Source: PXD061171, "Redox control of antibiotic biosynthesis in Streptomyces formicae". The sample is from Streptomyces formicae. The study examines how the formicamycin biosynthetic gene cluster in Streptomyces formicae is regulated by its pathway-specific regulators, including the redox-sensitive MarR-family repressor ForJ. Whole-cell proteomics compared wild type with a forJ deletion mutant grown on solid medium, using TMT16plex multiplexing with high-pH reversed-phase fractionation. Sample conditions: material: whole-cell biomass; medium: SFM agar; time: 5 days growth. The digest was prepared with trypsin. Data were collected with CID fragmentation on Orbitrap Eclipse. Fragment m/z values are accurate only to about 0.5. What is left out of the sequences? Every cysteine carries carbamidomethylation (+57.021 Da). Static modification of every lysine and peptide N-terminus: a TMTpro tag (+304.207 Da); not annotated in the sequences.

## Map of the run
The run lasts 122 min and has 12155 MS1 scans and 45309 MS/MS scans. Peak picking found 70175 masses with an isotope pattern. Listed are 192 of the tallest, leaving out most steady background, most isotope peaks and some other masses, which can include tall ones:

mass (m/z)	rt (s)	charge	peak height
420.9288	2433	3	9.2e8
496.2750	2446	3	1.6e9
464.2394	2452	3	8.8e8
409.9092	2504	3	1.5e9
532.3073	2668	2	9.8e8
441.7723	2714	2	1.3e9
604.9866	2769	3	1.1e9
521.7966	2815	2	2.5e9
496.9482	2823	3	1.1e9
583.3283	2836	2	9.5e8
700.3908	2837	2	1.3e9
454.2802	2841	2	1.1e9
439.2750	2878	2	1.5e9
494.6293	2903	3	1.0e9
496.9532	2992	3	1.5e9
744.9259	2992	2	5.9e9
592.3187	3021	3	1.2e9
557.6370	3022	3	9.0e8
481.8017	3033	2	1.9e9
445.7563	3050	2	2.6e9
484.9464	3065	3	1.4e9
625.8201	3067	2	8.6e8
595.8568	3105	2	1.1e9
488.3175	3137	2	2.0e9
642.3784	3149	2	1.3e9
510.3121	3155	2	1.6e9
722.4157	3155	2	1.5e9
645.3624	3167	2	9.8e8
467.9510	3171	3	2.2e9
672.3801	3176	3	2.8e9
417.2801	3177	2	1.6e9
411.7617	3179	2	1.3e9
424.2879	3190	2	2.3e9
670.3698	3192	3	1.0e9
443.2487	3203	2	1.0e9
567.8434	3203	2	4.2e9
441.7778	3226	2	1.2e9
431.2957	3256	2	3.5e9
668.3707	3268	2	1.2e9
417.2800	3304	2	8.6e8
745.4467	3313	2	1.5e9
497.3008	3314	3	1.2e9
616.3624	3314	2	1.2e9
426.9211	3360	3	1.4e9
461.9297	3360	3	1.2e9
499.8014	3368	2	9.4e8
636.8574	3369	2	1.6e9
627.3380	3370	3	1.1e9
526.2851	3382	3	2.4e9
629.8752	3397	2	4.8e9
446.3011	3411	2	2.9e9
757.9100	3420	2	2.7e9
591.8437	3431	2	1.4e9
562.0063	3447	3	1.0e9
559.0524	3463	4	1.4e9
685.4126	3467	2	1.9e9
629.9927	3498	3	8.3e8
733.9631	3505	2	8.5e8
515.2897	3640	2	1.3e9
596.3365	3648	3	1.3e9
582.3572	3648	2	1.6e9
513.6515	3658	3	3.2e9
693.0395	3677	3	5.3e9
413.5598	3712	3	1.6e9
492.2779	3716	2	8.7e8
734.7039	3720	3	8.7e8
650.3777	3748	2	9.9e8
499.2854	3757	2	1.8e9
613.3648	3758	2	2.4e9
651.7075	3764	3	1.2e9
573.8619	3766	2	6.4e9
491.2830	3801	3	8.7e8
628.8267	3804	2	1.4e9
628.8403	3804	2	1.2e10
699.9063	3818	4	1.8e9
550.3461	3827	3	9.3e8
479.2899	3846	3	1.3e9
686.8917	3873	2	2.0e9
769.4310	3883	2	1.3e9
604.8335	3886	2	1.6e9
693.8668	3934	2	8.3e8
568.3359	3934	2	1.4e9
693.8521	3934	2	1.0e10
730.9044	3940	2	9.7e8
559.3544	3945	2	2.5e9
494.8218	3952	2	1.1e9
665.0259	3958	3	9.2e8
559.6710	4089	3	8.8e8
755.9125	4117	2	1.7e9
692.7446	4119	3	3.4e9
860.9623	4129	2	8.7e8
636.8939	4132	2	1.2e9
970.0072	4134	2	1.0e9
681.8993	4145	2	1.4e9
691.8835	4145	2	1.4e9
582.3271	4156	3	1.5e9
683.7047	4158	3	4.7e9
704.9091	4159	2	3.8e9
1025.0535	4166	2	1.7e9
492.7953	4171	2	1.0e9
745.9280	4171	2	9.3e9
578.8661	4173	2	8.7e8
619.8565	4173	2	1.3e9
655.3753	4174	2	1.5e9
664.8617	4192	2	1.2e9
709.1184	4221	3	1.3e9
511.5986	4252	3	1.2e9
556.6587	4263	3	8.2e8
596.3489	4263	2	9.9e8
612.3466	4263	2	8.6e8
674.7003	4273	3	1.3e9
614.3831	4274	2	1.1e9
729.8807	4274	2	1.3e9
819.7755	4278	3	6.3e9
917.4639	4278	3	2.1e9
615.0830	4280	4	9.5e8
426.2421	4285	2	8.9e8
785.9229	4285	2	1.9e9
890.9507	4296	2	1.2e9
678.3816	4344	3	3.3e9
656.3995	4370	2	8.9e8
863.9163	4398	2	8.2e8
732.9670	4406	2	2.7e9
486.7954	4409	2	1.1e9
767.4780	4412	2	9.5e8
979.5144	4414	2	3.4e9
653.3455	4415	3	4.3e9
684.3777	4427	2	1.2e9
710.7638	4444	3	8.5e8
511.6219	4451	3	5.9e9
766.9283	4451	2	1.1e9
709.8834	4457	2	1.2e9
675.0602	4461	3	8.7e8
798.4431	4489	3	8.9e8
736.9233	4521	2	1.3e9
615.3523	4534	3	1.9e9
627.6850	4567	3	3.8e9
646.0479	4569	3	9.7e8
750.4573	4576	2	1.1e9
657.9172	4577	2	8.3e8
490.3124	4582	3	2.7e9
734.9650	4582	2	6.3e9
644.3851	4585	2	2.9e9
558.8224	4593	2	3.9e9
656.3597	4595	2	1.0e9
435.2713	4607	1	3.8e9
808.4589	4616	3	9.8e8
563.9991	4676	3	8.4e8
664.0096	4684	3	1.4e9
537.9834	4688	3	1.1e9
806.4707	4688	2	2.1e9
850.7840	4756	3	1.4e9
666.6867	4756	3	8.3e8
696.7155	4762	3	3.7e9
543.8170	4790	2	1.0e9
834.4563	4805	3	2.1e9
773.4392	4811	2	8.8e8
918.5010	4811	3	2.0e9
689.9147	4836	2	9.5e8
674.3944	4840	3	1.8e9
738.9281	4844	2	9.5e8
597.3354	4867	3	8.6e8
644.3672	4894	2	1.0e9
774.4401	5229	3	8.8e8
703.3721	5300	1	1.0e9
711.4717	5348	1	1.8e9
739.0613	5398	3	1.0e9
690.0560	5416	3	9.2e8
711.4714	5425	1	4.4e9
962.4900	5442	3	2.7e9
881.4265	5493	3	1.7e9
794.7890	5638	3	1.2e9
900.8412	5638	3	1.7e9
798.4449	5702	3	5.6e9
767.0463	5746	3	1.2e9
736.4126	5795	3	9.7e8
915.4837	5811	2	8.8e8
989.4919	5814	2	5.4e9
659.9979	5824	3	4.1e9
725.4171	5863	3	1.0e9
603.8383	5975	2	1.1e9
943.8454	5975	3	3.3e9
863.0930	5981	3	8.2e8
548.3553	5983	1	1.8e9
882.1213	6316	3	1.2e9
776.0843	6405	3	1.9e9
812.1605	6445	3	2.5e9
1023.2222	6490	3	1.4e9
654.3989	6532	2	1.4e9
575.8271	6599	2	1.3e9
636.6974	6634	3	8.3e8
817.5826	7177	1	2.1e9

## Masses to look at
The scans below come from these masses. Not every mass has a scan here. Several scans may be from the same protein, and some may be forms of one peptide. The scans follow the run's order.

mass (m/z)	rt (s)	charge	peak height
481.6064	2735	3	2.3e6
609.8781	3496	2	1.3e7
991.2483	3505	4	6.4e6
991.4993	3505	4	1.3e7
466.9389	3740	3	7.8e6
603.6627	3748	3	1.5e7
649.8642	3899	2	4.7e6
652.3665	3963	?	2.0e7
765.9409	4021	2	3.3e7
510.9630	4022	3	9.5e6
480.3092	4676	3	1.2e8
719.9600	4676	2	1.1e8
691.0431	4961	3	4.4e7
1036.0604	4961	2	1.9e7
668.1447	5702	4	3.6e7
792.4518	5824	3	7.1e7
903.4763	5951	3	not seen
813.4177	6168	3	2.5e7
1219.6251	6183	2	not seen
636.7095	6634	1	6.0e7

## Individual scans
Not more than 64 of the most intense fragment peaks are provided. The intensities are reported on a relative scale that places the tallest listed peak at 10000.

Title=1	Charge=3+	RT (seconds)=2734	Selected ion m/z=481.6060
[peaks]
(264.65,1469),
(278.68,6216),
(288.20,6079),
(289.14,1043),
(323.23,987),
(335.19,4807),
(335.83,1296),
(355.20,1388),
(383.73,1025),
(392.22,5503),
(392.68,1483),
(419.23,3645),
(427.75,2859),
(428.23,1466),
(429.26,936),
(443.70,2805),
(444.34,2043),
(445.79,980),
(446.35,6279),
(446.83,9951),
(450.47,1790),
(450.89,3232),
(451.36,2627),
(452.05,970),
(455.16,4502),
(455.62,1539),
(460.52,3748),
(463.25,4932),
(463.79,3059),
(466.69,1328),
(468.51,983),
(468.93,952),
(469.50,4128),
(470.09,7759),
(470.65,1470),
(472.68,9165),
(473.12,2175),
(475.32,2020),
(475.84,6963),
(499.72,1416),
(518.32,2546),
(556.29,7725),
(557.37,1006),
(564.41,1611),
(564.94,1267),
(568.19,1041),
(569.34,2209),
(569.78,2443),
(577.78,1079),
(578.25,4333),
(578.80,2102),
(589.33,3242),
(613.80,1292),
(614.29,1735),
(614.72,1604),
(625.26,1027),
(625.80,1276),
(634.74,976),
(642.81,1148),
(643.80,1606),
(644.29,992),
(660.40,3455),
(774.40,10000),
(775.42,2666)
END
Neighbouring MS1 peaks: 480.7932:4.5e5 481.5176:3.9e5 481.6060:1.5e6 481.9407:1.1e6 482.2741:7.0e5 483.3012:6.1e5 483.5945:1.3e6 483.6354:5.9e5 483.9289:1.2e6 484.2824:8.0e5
Possible peptides: {"NHLNAATELR": "99%"}
From: Malonyl CoA-acyl carrier protein transacylase (KY5_7337, A0A291QLM9)
Ions assigned:
774.40: y(7)
556.29: b(2)
475.84: parent-H2O+++
278.68: b(2)++
288.20: y(2)
392.22: b(4)++
463.25: b(6)++
335.19: b(3)++
578.25: b(8)++
419.23: b(1)
660.40: y(6)
589.33: y(5)
427.75: b(5)++
775.42: y(7) iso1
518.32: y(4)
444.34: y(8)++
557.37: b(2) iso1
634.74: b(9)++

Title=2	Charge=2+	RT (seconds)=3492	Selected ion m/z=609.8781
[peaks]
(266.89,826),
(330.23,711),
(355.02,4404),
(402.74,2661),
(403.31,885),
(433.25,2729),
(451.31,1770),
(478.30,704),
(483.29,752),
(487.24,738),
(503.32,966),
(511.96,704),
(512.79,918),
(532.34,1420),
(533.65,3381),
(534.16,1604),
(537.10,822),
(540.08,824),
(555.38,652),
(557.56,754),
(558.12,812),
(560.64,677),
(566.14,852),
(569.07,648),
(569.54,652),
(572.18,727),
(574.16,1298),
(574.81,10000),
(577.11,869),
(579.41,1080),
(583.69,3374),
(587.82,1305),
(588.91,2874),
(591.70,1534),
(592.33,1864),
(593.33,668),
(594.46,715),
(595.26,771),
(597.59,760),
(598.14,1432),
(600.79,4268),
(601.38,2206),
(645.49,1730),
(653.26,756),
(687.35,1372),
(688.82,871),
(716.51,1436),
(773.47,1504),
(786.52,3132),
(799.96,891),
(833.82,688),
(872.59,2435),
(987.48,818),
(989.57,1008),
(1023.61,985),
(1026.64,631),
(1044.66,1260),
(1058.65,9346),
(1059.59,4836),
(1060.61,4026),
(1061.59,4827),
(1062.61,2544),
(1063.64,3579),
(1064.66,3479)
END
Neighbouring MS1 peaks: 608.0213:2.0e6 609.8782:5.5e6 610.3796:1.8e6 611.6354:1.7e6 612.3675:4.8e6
Possible peptides: {"QVLAGVTAR": "99%"}
From: Malonyl CoA-acyl carrier protein transacylase (KY5_7337, A0A291QLM9)
Ions assigned:
600.79: parent-H2O++
786.52: y(8)
433.25: b(1)
872.59: b(6)
645.49: b(3)
773.47: b(5)
716.51: b(4)
532.34: b(2)
687.35: y(7)
1044.66: b(8)
503.32: y(5)
330.23: y(3)-NH3
1026.64: b(8)-H2O

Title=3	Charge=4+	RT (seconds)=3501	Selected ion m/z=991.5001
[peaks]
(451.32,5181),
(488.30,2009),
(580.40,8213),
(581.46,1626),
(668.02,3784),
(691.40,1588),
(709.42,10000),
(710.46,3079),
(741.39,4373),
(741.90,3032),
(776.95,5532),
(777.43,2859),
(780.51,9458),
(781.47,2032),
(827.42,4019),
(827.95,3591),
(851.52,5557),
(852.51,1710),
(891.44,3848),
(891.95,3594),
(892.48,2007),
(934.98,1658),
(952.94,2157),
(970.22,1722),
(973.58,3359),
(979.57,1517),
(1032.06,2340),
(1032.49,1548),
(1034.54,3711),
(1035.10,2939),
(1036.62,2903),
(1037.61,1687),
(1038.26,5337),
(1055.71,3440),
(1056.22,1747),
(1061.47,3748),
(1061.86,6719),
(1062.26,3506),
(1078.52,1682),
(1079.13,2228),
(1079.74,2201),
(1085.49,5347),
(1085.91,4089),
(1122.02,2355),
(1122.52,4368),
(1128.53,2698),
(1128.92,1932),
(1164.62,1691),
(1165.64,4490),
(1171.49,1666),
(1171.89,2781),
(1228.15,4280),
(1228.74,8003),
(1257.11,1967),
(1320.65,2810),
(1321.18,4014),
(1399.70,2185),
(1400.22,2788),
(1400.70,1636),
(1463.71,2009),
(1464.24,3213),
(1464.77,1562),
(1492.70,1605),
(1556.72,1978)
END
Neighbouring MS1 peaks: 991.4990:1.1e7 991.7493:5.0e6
Possible peptides: {"RAAGDSLGSGSAFATGASQASSGGVGGASAGAGGAAAEEK isolated at M+1": "95%"}
From: VanW family protein (KY5_5233, A0A291QEW3)
Ions assigned:
709.42: y(3)
780.51: y(4)
580.40: y(2)
851.52: y(5)
776.95: b(14)++
451.32: y(1)
741.39: b(13)++
1228.15: b(25)++
827.42: b(15)++
891.44: b(17)++
668.02: b(12)++
1034.54: b(20)++
710.46: y(3) iso1
1036.62: y(8)
1320.65: b(28)++
1122.02: b(22)++
1399.70: b(30)++
781.47: y(4) iso1
488.30: b(7)++
1463.71: b(32)++ or b(13)-H2O
1556.72: b(35)++
1257.11: b(26)++
852.51: y(5) iso1
1164.62: y(10)
1037.61: y(8) iso1
1078.52: b(21)++
934.98: b(18)++
581.46: y(2) iso1
1492.70: b(33)++
691.40: y(3)-H2O
1032.49: b(8)
979.57: y(7)

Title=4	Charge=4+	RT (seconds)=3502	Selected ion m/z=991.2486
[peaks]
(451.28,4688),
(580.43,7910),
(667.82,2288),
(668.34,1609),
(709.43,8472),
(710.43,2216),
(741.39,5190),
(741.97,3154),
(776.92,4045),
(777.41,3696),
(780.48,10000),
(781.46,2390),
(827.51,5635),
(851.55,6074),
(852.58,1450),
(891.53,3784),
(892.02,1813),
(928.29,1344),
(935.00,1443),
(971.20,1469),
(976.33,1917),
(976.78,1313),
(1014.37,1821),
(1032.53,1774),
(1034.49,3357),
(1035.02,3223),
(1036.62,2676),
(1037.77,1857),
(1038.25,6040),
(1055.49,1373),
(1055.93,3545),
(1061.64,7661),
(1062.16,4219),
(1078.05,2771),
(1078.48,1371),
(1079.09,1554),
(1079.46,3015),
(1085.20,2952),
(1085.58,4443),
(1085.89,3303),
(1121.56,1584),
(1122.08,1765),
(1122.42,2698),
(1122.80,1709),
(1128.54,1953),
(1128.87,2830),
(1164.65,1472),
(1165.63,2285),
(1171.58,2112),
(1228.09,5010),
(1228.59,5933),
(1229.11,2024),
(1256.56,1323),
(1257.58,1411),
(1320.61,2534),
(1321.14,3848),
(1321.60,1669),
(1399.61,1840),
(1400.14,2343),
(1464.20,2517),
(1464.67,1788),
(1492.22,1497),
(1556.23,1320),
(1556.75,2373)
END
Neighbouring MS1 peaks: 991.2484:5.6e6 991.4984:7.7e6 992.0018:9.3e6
Possible peptides: {"RAAGDSLGSGSAFATGASQASSGGVGGASAGAGGAAAEEK": "99%"}
From: VanW family protein (KY5_5233, A0A291QEW3)
Ions assigned:
780.48: y(4)
709.43: y(3)
580.43: y(2)
851.55: y(5)
1228.59: b(25)++
827.51: b(15)++
741.39: b(13)++
451.28: y(1)
776.92: b(14)++
1321.14: b(28)++
891.53: b(17)++
1034.49: b(20)++
1078.05: b(21)++
1036.62: y(8)
1464.20: b(32)++
781.46: y(4) iso1
1556.75: b(35)++
1400.14: b(30)++
667.82: b(12)++
710.43: y(3) iso1
1037.77: y(8) iso1
1032.53: b(8)
1121.56: b(22)++
1492.22: b(33)++
1164.65: y(10)
852.58: y(5) iso1
935.00: b(18)++
1256.56: b(26)++

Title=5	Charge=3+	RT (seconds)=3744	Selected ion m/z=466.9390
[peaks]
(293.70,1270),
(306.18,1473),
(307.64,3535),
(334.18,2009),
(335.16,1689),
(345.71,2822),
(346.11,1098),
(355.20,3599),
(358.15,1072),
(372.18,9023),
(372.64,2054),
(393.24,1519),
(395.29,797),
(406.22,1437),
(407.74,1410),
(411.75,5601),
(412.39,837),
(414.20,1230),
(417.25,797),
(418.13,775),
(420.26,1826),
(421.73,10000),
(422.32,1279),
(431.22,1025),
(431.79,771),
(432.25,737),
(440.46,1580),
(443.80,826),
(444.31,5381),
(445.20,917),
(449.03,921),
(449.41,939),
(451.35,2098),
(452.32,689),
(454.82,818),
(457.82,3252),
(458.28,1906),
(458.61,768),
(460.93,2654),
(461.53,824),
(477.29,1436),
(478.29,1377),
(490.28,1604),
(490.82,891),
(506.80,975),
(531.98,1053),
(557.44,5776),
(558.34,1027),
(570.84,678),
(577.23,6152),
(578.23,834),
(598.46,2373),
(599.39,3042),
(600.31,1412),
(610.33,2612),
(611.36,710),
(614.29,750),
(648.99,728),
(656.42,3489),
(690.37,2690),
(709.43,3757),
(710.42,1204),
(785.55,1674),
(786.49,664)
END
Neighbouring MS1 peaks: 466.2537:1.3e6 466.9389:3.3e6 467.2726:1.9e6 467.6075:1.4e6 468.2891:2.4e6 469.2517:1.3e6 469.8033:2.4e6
Possible peptides: {"N[Deamidated]GHEVLGVIR": "99%"}
From: Malonyl CoA-acyl carrier protein transacylase (KY5_7337, A0A291QLM9)
Ions assigned:
421.73: b(5)++
372.18: b(4)++
557.44: y(5)
444.31: y(4)
307.64: b(3)++
656.42: y(6)
420.26: b(1)
785.55: y(7)
490.28: y(9)++
393.24: y(7)++
477.29: b(2)
558.34: y(5) iso1
506.80: b(7)++
445.20: y(4) iso1
614.29: b(3)
786.49: y(7) iso1

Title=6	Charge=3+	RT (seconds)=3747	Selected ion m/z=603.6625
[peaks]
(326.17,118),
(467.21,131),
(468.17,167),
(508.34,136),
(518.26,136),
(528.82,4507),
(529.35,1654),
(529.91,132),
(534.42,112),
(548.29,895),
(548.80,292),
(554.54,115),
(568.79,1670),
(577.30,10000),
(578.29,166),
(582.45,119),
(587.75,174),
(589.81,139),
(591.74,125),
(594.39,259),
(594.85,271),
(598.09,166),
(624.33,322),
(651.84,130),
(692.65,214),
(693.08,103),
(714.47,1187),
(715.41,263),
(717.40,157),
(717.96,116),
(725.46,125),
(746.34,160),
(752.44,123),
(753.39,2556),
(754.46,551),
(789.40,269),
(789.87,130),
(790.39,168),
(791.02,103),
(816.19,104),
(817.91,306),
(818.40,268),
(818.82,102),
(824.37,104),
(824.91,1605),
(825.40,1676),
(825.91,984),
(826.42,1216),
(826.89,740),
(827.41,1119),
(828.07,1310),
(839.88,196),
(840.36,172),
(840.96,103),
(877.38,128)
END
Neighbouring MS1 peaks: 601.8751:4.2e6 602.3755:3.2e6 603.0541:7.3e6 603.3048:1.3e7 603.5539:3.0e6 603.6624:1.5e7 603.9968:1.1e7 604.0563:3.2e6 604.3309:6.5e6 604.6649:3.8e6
Possible peptides: {"YGVEWRPVAAGSGR": "99%"}
From: Malonyl CoA-acyl carrier protein transacylase (KY5_7337, A0A291QLM9)
Ions assigned:
528.82: y(10)++
753.39: b(4)
714.47: y(8)
548.29: b(6)++
754.46: b(4) iso1
624.33: b(3)
817.91: b(13)++
789.40: b(12)++
715.41: y(8) iso1

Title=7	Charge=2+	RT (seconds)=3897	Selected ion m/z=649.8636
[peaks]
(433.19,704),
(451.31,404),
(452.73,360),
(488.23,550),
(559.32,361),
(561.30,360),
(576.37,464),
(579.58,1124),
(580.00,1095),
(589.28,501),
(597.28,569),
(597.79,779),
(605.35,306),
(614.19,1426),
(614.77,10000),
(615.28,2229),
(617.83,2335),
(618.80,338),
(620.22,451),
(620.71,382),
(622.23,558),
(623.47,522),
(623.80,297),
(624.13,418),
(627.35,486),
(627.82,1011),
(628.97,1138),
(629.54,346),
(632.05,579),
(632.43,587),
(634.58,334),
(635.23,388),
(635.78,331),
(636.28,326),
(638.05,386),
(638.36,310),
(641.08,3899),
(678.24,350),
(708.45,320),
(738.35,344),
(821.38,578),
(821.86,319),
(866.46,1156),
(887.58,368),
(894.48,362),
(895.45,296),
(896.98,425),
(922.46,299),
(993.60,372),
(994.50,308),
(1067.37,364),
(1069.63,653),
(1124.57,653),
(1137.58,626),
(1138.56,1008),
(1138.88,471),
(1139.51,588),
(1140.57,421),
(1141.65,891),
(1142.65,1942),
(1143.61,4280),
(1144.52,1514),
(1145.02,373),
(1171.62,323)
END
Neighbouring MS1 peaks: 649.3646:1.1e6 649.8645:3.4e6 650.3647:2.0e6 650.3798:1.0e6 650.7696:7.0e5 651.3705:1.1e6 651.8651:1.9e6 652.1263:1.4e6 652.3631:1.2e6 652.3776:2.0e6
Possible peptides: {"QQFITAMR": "90%"}
From: Calcium binding protein (KY5_7596, A0A291QMA9)
Ions assigned:
641.08: parent-H2O++
866.46: y(7)
433.19: b(1)
1124.57: b(7)
821.38: b(4)
993.60: b(6)
561.30: b(2)
738.35: y(6)
708.45: b(3)
922.46: b(5)

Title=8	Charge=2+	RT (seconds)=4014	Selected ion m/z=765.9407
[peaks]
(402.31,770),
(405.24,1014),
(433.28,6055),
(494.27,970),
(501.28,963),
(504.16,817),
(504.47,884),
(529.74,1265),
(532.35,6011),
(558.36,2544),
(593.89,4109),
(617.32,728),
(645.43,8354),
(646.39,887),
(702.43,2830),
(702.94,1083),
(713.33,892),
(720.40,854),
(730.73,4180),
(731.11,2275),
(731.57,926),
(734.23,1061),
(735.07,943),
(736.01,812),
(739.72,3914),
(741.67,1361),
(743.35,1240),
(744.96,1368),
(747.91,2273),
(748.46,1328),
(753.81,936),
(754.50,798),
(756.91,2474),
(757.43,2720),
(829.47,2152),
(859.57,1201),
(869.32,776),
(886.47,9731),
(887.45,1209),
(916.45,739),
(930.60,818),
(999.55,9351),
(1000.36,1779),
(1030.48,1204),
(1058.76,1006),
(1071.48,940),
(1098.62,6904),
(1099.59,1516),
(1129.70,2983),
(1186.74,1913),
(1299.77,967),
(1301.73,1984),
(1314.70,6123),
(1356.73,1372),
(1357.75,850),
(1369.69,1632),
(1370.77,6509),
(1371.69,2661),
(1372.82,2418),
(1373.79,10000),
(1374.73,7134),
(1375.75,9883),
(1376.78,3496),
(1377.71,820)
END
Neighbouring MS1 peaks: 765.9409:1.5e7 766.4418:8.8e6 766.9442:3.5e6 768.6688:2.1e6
Possible peptides: {"QVLGPCAVGGLR": "99%"}
From: Purine nucleoside phosphorylase (KY5_3389, A0A291QA84)
Ions assigned:
886.47: y(9)
999.55: y(10)
645.43: b(3)
1098.62: y(11)
433.28: b(1)
532.35: b(2)
1129.70: b(8)
702.43: b(4)
756.91: parent-H2O++
829.47: y(8)
1186.74: b(9)
1000.36: y(10) iso1
1099.59: y(11) iso1
1356.73: b(11)
887.45: y(9) iso1
1030.48: b(7)
405.24: a(1)
501.28: y(5)
646.39: b(3) iso1
504.47: a(2)
1357.75: b(11) iso1
869.32: y(9)-NH3
402.31: y(4)
617.32: a(3)

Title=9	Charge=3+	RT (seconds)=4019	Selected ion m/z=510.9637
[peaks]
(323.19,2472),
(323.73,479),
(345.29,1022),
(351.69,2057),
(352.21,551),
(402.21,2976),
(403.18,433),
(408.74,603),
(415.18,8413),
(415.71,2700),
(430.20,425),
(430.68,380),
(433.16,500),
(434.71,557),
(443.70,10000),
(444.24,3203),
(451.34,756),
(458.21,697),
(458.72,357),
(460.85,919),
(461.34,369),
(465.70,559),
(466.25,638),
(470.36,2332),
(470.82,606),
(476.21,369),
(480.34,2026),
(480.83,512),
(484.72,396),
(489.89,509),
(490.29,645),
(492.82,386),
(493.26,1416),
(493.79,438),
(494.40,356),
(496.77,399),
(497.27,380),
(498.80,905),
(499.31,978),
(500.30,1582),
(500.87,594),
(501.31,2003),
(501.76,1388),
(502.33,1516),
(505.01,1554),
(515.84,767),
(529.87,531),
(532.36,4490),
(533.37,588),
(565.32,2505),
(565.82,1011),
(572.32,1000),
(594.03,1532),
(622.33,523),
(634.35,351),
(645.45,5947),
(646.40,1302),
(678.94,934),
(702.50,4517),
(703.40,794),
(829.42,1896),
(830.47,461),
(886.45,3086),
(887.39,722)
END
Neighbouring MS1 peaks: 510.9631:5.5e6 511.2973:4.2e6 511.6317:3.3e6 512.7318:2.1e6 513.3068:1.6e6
Same neutral mass as scan 8, in a different charge state and at about the same time. The peaks in common include scan 8's b(2), b(3), b(4), y(4), y(5), y(8) and y(9).
Possible peptides: {"QVLGPCAVGGLR": "99%"}
From: Purine nucleoside phosphorylase (KY5_3389, A0A291QA84)
Ions assigned:
443.70: y(9)++
415.18: y(8)++
645.45: b(3)
702.50: b(4)
532.36: b(2)
886.45: y(9)
402.21: y(4)
565.32: b(8)++
480.34: b(6)++
501.31: y(5)
829.42: y(8)
500.30: y(10)++
505.01: parent-H2O+++
594.03: b(9)++
646.40: b(3) iso1
345.29: y(3)
572.32: y(6)
678.94: b(11)++
703.40: b(4) iso1
515.84: b(7)++
887.39: y(9) iso1
533.37: b(2) iso1
622.33: b(10)++
830.47: y(8) iso1
403.18: y(4) iso1

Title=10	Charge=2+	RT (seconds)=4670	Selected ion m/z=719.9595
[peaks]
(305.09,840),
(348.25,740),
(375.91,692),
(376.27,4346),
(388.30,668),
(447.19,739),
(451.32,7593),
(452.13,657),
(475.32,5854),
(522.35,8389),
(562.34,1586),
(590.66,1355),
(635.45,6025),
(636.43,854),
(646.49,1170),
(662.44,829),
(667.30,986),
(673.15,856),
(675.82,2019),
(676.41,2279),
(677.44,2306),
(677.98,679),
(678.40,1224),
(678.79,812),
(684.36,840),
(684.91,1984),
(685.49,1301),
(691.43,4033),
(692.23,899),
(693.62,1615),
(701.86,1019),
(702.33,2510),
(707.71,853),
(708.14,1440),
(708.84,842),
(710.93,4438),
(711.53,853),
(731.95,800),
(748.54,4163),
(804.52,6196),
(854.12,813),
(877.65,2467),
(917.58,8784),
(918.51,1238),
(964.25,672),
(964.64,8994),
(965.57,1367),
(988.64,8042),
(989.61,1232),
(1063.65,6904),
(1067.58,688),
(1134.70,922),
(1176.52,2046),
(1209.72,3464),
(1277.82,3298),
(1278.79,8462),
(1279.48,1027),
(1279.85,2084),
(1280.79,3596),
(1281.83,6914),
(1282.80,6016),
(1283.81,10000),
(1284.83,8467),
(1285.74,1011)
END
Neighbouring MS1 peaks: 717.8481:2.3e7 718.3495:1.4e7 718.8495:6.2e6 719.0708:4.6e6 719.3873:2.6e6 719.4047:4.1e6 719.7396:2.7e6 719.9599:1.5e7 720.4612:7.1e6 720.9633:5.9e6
Possible peptides: {"AVSELLAK": "99%"}
From: Putative lyase (KY5_0720c, A0A291Q2K5)
Ions assigned:
964.64: y(6)
917.58: b(6)
522.35: y(2)
988.64: b(7)
451.32: y(1)
1063.65: y(7)
804.52: b(5)
635.45: y(3)
475.32: b(2)
710.93: parent-H2O++
376.27: b(1)
748.54: y(4)
691.43: b(4)
877.65: y(5)
562.34: b(3)
965.57: y(6) iso1
918.51: b(6) iso1
989.61: b(7) iso1
636.43: y(3) iso1
348.25: a(1)
452.13: y(1) iso1

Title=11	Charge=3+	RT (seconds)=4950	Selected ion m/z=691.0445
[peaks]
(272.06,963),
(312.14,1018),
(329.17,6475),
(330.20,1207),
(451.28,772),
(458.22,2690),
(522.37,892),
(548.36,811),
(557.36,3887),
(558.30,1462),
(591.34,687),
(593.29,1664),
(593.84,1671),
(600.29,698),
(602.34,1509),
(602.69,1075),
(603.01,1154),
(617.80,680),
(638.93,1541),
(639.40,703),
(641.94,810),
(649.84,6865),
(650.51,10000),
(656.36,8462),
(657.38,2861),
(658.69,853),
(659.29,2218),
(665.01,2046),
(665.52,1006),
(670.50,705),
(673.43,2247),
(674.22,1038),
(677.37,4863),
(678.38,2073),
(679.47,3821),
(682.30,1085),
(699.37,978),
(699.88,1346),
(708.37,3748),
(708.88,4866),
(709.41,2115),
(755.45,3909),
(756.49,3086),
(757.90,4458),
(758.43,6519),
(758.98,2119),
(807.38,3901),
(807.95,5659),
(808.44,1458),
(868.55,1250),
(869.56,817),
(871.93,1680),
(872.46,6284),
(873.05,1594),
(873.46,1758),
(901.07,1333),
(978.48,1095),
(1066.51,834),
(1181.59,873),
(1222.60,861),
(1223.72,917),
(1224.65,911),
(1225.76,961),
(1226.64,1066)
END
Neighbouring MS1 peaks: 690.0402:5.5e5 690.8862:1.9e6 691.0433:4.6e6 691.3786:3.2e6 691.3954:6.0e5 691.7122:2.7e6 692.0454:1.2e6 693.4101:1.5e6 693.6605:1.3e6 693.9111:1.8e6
Possible peptides: {"GWEPVDGGTLVVVEGPR": "99%"}
From: Purine nucleoside phosphorylase (KY5_3389, A0A291QA84)
Ions assigned:
656.36: y(6)
649.84: y(13)++ or b(10)-H2O++
329.17: y(3)
872.46: b(14)++
677.37: b(3)
757.90: b(12)++
755.45: y(7)
807.38: b(13)++
557.36: y(5)
708.37: b(11)++
657.38: y(6) iso1
458.22: y(4)
678.38: b(3) iso1
593.29: b(9)-H2O++
602.34: b(9)++
558.30: y(5) iso1
868.55: y(8)
312.14: y(3)-NH3
699.37: b(11)-H2O++
272.06: y(2)
1181.59: y(12)-NH3
658.69: b(10)++
869.56: y(8) iso1
548.36: b(2)
639.40: y(6)-NH3
600.29: y(12)++

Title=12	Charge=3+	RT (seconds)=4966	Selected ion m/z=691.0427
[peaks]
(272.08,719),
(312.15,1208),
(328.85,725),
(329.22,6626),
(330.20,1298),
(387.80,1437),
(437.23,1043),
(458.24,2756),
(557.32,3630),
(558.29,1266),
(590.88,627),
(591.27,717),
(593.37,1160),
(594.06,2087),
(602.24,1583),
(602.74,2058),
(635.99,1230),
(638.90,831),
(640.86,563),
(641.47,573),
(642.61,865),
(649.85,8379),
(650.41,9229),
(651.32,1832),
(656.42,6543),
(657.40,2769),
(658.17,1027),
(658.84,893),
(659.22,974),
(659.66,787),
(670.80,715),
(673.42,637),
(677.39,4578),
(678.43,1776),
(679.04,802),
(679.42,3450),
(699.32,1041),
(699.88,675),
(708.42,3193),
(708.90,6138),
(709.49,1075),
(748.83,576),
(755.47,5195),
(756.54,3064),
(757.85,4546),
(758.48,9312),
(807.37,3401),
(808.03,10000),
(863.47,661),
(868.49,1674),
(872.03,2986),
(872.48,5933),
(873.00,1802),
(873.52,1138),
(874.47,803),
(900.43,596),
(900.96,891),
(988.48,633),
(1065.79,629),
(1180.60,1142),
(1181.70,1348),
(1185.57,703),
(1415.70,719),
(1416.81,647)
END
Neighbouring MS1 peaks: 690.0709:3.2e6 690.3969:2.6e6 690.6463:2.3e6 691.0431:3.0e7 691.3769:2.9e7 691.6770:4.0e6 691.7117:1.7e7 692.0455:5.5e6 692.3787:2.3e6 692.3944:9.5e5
Same precursor as scan 11 and at about the same time. Recurring here: that scan's b(14)++, y(2), y(3), y(4), y(5), y(6), y(7) and y(8).
Possible peptides: {"GWEPVDGGTLVVVEGPR": "99%"}
From: Purine nucleoside phosphorylase (KY5_3389, A0A291QA84)
Ions assigned:
649.85: y(13)++ or b(10)-H2O++
329.22: y(3)
656.42: y(6)
755.47: y(7)
677.39: b(3)
757.85: b(12)++
557.32: y(5)
807.37: b(13)++
708.42: b(11)++
756.54: y(7) iso1
872.03: b(14)++
657.40: y(6) iso1
458.24: y(4)
602.74: b(9)++
678.43: b(3) iso1
868.49: y(8)
387.80: b(4)++
558.29: y(5) iso1
312.15: y(3)-NH3
593.37: b(9)-H2O++
437.23: b(5)++
699.32: b(11)-H2O++
658.84: b(10)++
900.96: b(15)++
328.85: y(6)++
272.08: y(2)
1415.70: b(11)
1185.57: b(9)-H2O
1416.81: b(11) iso1
988.48: b(6)
590.88: y(12)-H2O++
748.83: b(12)-H2O++

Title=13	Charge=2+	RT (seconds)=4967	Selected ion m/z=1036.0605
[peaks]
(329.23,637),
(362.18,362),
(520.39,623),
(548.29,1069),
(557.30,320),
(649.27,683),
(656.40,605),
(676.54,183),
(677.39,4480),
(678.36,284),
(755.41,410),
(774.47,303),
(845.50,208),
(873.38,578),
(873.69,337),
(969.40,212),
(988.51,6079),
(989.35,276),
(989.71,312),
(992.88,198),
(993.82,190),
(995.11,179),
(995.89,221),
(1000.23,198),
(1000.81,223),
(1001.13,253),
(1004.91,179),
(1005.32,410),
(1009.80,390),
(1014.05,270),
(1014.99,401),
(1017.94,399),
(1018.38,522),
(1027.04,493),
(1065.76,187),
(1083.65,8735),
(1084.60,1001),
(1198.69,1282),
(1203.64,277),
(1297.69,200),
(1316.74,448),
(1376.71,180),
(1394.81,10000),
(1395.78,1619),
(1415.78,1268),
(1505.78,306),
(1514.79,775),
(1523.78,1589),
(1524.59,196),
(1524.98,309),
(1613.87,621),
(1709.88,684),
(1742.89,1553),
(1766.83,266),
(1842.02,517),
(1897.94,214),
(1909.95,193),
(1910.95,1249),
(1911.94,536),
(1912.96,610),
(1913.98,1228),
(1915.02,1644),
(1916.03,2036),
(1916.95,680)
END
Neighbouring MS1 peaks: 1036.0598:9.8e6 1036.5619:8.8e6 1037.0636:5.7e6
The same neutral mass as scan 12, in a different charge state and at about the same time. The peaks in common include that scan's b(3), b(6), b(11), y(3), y(5), y(6) and y(7).
Possible peptides: {"GWEPVDGGTLVVVEGPR": "99%"}
From: Purine nucleoside phosphorylase (KY5_3389, A0A291QA84)
Ions assigned:
1394.81: y(14)
1083.65: y(11)
988.51: b(6)
677.39: b(3)
1395.78: y(14) iso1
1523.78: y(15)
1742.89: b(14)
1198.69: y(12)
1415.78: b(11)
548.29: b(2)
1084.60: y(11) iso1
1514.79: b(12)
1709.88: y(16)
329.23: y(3)
520.39: a(2)
1613.87: b(13)
656.40: y(6)
873.38: b(5)
1027.04: parent-H2O++
1316.74: b(10)
755.41: y(7)
362.18: b(1)
557.30: y(5)
1505.78: y(15)-H2O
774.47: b(4)
678.36: b(3) iso1
1203.64: b(9)
989.35: b(6) iso1
845.50: a(5)
1297.69: y(13)
1524.59: y(15) iso1
1376.71: y(14)-H2O

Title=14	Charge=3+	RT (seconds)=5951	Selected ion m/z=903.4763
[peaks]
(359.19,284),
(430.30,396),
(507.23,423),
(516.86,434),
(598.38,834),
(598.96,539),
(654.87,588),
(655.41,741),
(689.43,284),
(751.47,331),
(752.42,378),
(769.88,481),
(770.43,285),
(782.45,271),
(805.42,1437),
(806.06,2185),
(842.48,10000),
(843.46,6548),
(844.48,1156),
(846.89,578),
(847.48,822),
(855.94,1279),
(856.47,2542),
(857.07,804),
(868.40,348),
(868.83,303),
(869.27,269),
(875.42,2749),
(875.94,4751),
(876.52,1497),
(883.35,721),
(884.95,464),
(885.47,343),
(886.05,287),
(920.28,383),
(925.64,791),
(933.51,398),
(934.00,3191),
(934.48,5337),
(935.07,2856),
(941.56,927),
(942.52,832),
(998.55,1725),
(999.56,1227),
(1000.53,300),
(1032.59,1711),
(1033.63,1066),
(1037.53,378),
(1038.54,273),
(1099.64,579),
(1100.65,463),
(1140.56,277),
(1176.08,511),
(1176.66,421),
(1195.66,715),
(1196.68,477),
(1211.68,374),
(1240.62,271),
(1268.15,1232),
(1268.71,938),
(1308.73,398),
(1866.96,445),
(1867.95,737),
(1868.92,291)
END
Possible peptides: {"IGTIDEVYLDDATGVPEWAAIR": "99%"}
From: PRC-barrel domain-containing protein (KY5_1108, A0A291Q3Q4)
Ions assigned:
842.48: y(7)
843.46: y(7) iso1
934.48: b(15)++
875.94: b(14)-H2O++
998.55: y(9)
1032.59: b(7)
805.42: b(12)++
855.94: b(13)++
999.56: y(9) iso1
1033.63: b(7) iso1
1268.71: y(12)-NH3
941.56: y(8)
598.38: y(5)-H2O or b(8)++
1195.66: b(8)
1099.64: y(10)
769.88: b(11)++
1196.68: b(8) iso1
1100.65: y(10) iso1
1866.96: b(15)
1308.73: b(9)
933.51: b(6)
430.30: y(4)
359.19: y(3)
689.43: b(4)

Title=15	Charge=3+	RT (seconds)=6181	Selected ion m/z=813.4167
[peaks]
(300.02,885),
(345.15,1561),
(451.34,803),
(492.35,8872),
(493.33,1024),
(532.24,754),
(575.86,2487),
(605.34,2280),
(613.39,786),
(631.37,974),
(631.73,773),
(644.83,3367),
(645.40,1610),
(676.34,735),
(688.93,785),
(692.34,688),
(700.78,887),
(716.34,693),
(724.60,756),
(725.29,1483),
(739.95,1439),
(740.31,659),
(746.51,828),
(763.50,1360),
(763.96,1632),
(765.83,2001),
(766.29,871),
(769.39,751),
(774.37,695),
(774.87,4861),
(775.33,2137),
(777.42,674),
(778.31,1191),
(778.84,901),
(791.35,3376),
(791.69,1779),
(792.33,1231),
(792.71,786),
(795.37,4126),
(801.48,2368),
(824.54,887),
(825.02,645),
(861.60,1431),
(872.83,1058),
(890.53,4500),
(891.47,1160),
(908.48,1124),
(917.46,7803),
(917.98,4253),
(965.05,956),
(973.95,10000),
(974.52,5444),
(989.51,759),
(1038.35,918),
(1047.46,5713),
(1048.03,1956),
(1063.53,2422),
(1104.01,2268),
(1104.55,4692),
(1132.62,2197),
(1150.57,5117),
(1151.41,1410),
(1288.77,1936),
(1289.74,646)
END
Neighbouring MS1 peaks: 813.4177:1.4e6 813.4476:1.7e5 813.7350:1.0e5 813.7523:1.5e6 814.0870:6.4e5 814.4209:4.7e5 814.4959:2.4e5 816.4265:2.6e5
Possible peptides: {"LNVDDSDSPSDVVDALFLGR": "99%"}
From: Putative ATPase (KY5_1602, A0A291Q4D4)
Ions assigned:
973.95: b(16)++
492.35: y(4)
917.46: b(15)++
1047.46: b(17)++
1150.57: b(8)
774.87: b(12)++
890.53: y(8)
791.35: y(7)
644.83: y(12)++
1063.53: b(7)
605.34: y(5)
1104.01: b(18)++
1132.62: b(19)++ or b(8)-H2O
765.83: b(12)-H2O++
1288.77: y(12)
345.15: y(3)
725.29: b(11)++
861.60: b(5)
1151.41: b(8) iso1
891.47: y(8) iso1
908.48: b(15)-H2O++
493.33: y(4) iso1
631.37: b(3)
965.05: b(16)-H2O++
824.54: b(13)++
746.51: b(4)
613.39: b(3)-H2O
989.51: y(9)
676.34: y(6)
774.37: y(7)-NH3
716.34: b(11)-H2O++
1289.74: y(12) iso1

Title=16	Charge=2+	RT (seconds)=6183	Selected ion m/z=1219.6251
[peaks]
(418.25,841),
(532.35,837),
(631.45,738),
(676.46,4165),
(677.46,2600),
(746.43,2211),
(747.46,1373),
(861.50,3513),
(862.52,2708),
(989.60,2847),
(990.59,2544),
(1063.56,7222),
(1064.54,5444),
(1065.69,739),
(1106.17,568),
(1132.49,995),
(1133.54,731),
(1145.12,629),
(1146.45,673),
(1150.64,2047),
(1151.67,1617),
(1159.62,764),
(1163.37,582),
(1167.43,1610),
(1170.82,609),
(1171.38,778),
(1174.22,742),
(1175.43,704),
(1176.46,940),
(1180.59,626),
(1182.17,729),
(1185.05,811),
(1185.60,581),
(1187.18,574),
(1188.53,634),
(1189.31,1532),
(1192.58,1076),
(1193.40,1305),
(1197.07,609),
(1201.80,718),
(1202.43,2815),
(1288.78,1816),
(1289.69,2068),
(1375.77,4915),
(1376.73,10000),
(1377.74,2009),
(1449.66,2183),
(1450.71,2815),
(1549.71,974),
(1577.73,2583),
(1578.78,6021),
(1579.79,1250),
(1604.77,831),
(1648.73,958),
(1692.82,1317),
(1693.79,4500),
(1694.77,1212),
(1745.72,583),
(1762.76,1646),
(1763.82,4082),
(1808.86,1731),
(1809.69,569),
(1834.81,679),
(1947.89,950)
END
The same neutral mass as scan 15, in a different charge state and at about the same time. Recurring here: that scan's b(3), b(4), b(5), b(7), b(8), y(6), y(9) and y(12).
Possible peptides: {"LNVDDSDSPSDVVDALFLGR": "90%"}
From: Putative ATPase (KY5_1602, A0A291Q4D4)
Ions assigned:
1063.56: b(7)
1064.54: b(7) iso1
1375.77: y(13)
676.46: y(6)
861.50: b(5)
989.60: y(9)
1577.73: y(15)
746.43: b(4)
1449.66: b(11)
1150.64: b(8)
1288.78: y(12)
1762.76: b(14)
1151.67: b(8) iso1
747.46: b(4) iso1
1692.82: y(16)
1132.49: b(8)-H2O
418.25: b(1)
532.35: b(2)
631.45: b(3)
1745.72: b(14)-NH3

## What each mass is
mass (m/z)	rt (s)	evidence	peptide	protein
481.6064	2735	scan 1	NHLNAATELR	Malonyl CoA-acyl carrier protein transacylase (A0A291QLM9)
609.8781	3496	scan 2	QVLAGVTAR	Malonyl CoA-acyl carrier protein transacylase (A0A291QLM9)
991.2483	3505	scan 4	RAAGDSLGSGSAFATGASQASSGGVGGASAGAGGAAAEEK	VanW family protein (A0A291QEW3)
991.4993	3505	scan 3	RAAGDSLGSGSAFATGASQASSGGVGGASAGAGGAAAEEK isolated at M+1	VanW family protein (A0A291QEW3)
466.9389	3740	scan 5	N[Deamidated]GHEVLGVIR	Malonyl CoA-acyl carrier protein transacylase (A0A291QLM9)
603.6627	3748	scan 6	YGVEWRPVAAGSGR	Malonyl CoA-acyl carrier protein transacylase (A0A291QLM9)
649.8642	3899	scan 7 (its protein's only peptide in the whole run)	QQFITAMR	Calcium binding protein (A0A291QMA9) (rests on one peptide)
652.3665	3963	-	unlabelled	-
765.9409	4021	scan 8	QVLGPCAVGGLR	Purine nucleoside phosphorylase (A0A291QA84)
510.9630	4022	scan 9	QVLGPCAVGGLR	Purine nucleoside phosphorylase (A0A291QA84)
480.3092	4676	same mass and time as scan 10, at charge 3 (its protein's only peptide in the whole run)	AVSELLAK	Putative lyase (A0A291Q2K5) (rests on one peptide)
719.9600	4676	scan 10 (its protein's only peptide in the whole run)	AVSELLAK	Putative lyase (A0A291Q2K5) (rests on one peptide)
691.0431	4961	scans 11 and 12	GWEPVDGGTLVVVEGPR	Purine nucleoside phosphorylase (A0A291QA84)
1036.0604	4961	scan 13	GWEPVDGGTLVVVEGPR	Purine nucleoside phosphorylase (A0A291QA84)
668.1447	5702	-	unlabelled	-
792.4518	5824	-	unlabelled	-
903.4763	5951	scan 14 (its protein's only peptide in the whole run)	IGTIDEVYLDDATGVPEWAAIR	PRC-barrel domain-containing protein (A0A291Q3Q4) (rests on one peptide)
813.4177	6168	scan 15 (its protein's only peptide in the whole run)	LNVDDSDSPSDVVDALFLGR	Putative ATPase (A0A291Q4D4) (rests on one peptide)
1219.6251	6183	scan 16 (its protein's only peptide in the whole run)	LNVDDSDSPSDVVDALFLGR	Putative ATPase (A0A291Q4D4) (rests on one peptide)
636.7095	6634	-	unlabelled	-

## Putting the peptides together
- Scans 1, 2, 5 and 6: 4 peptides of Malonyl CoA-acyl carrier protein transacylase (KY5_7337, A0A291QLM9). These scans cover residues 297-306, 984-997, 3221-3230 and 5699-5707 of its 6718 residues.
- Scans 8, 9, 11, 12 and 13: 2 peptides of Purine nucleoside phosphorylase (KY5_3389, A0A291QA84). These scans cover residues 86-97 and 161-177 of its 283 residues.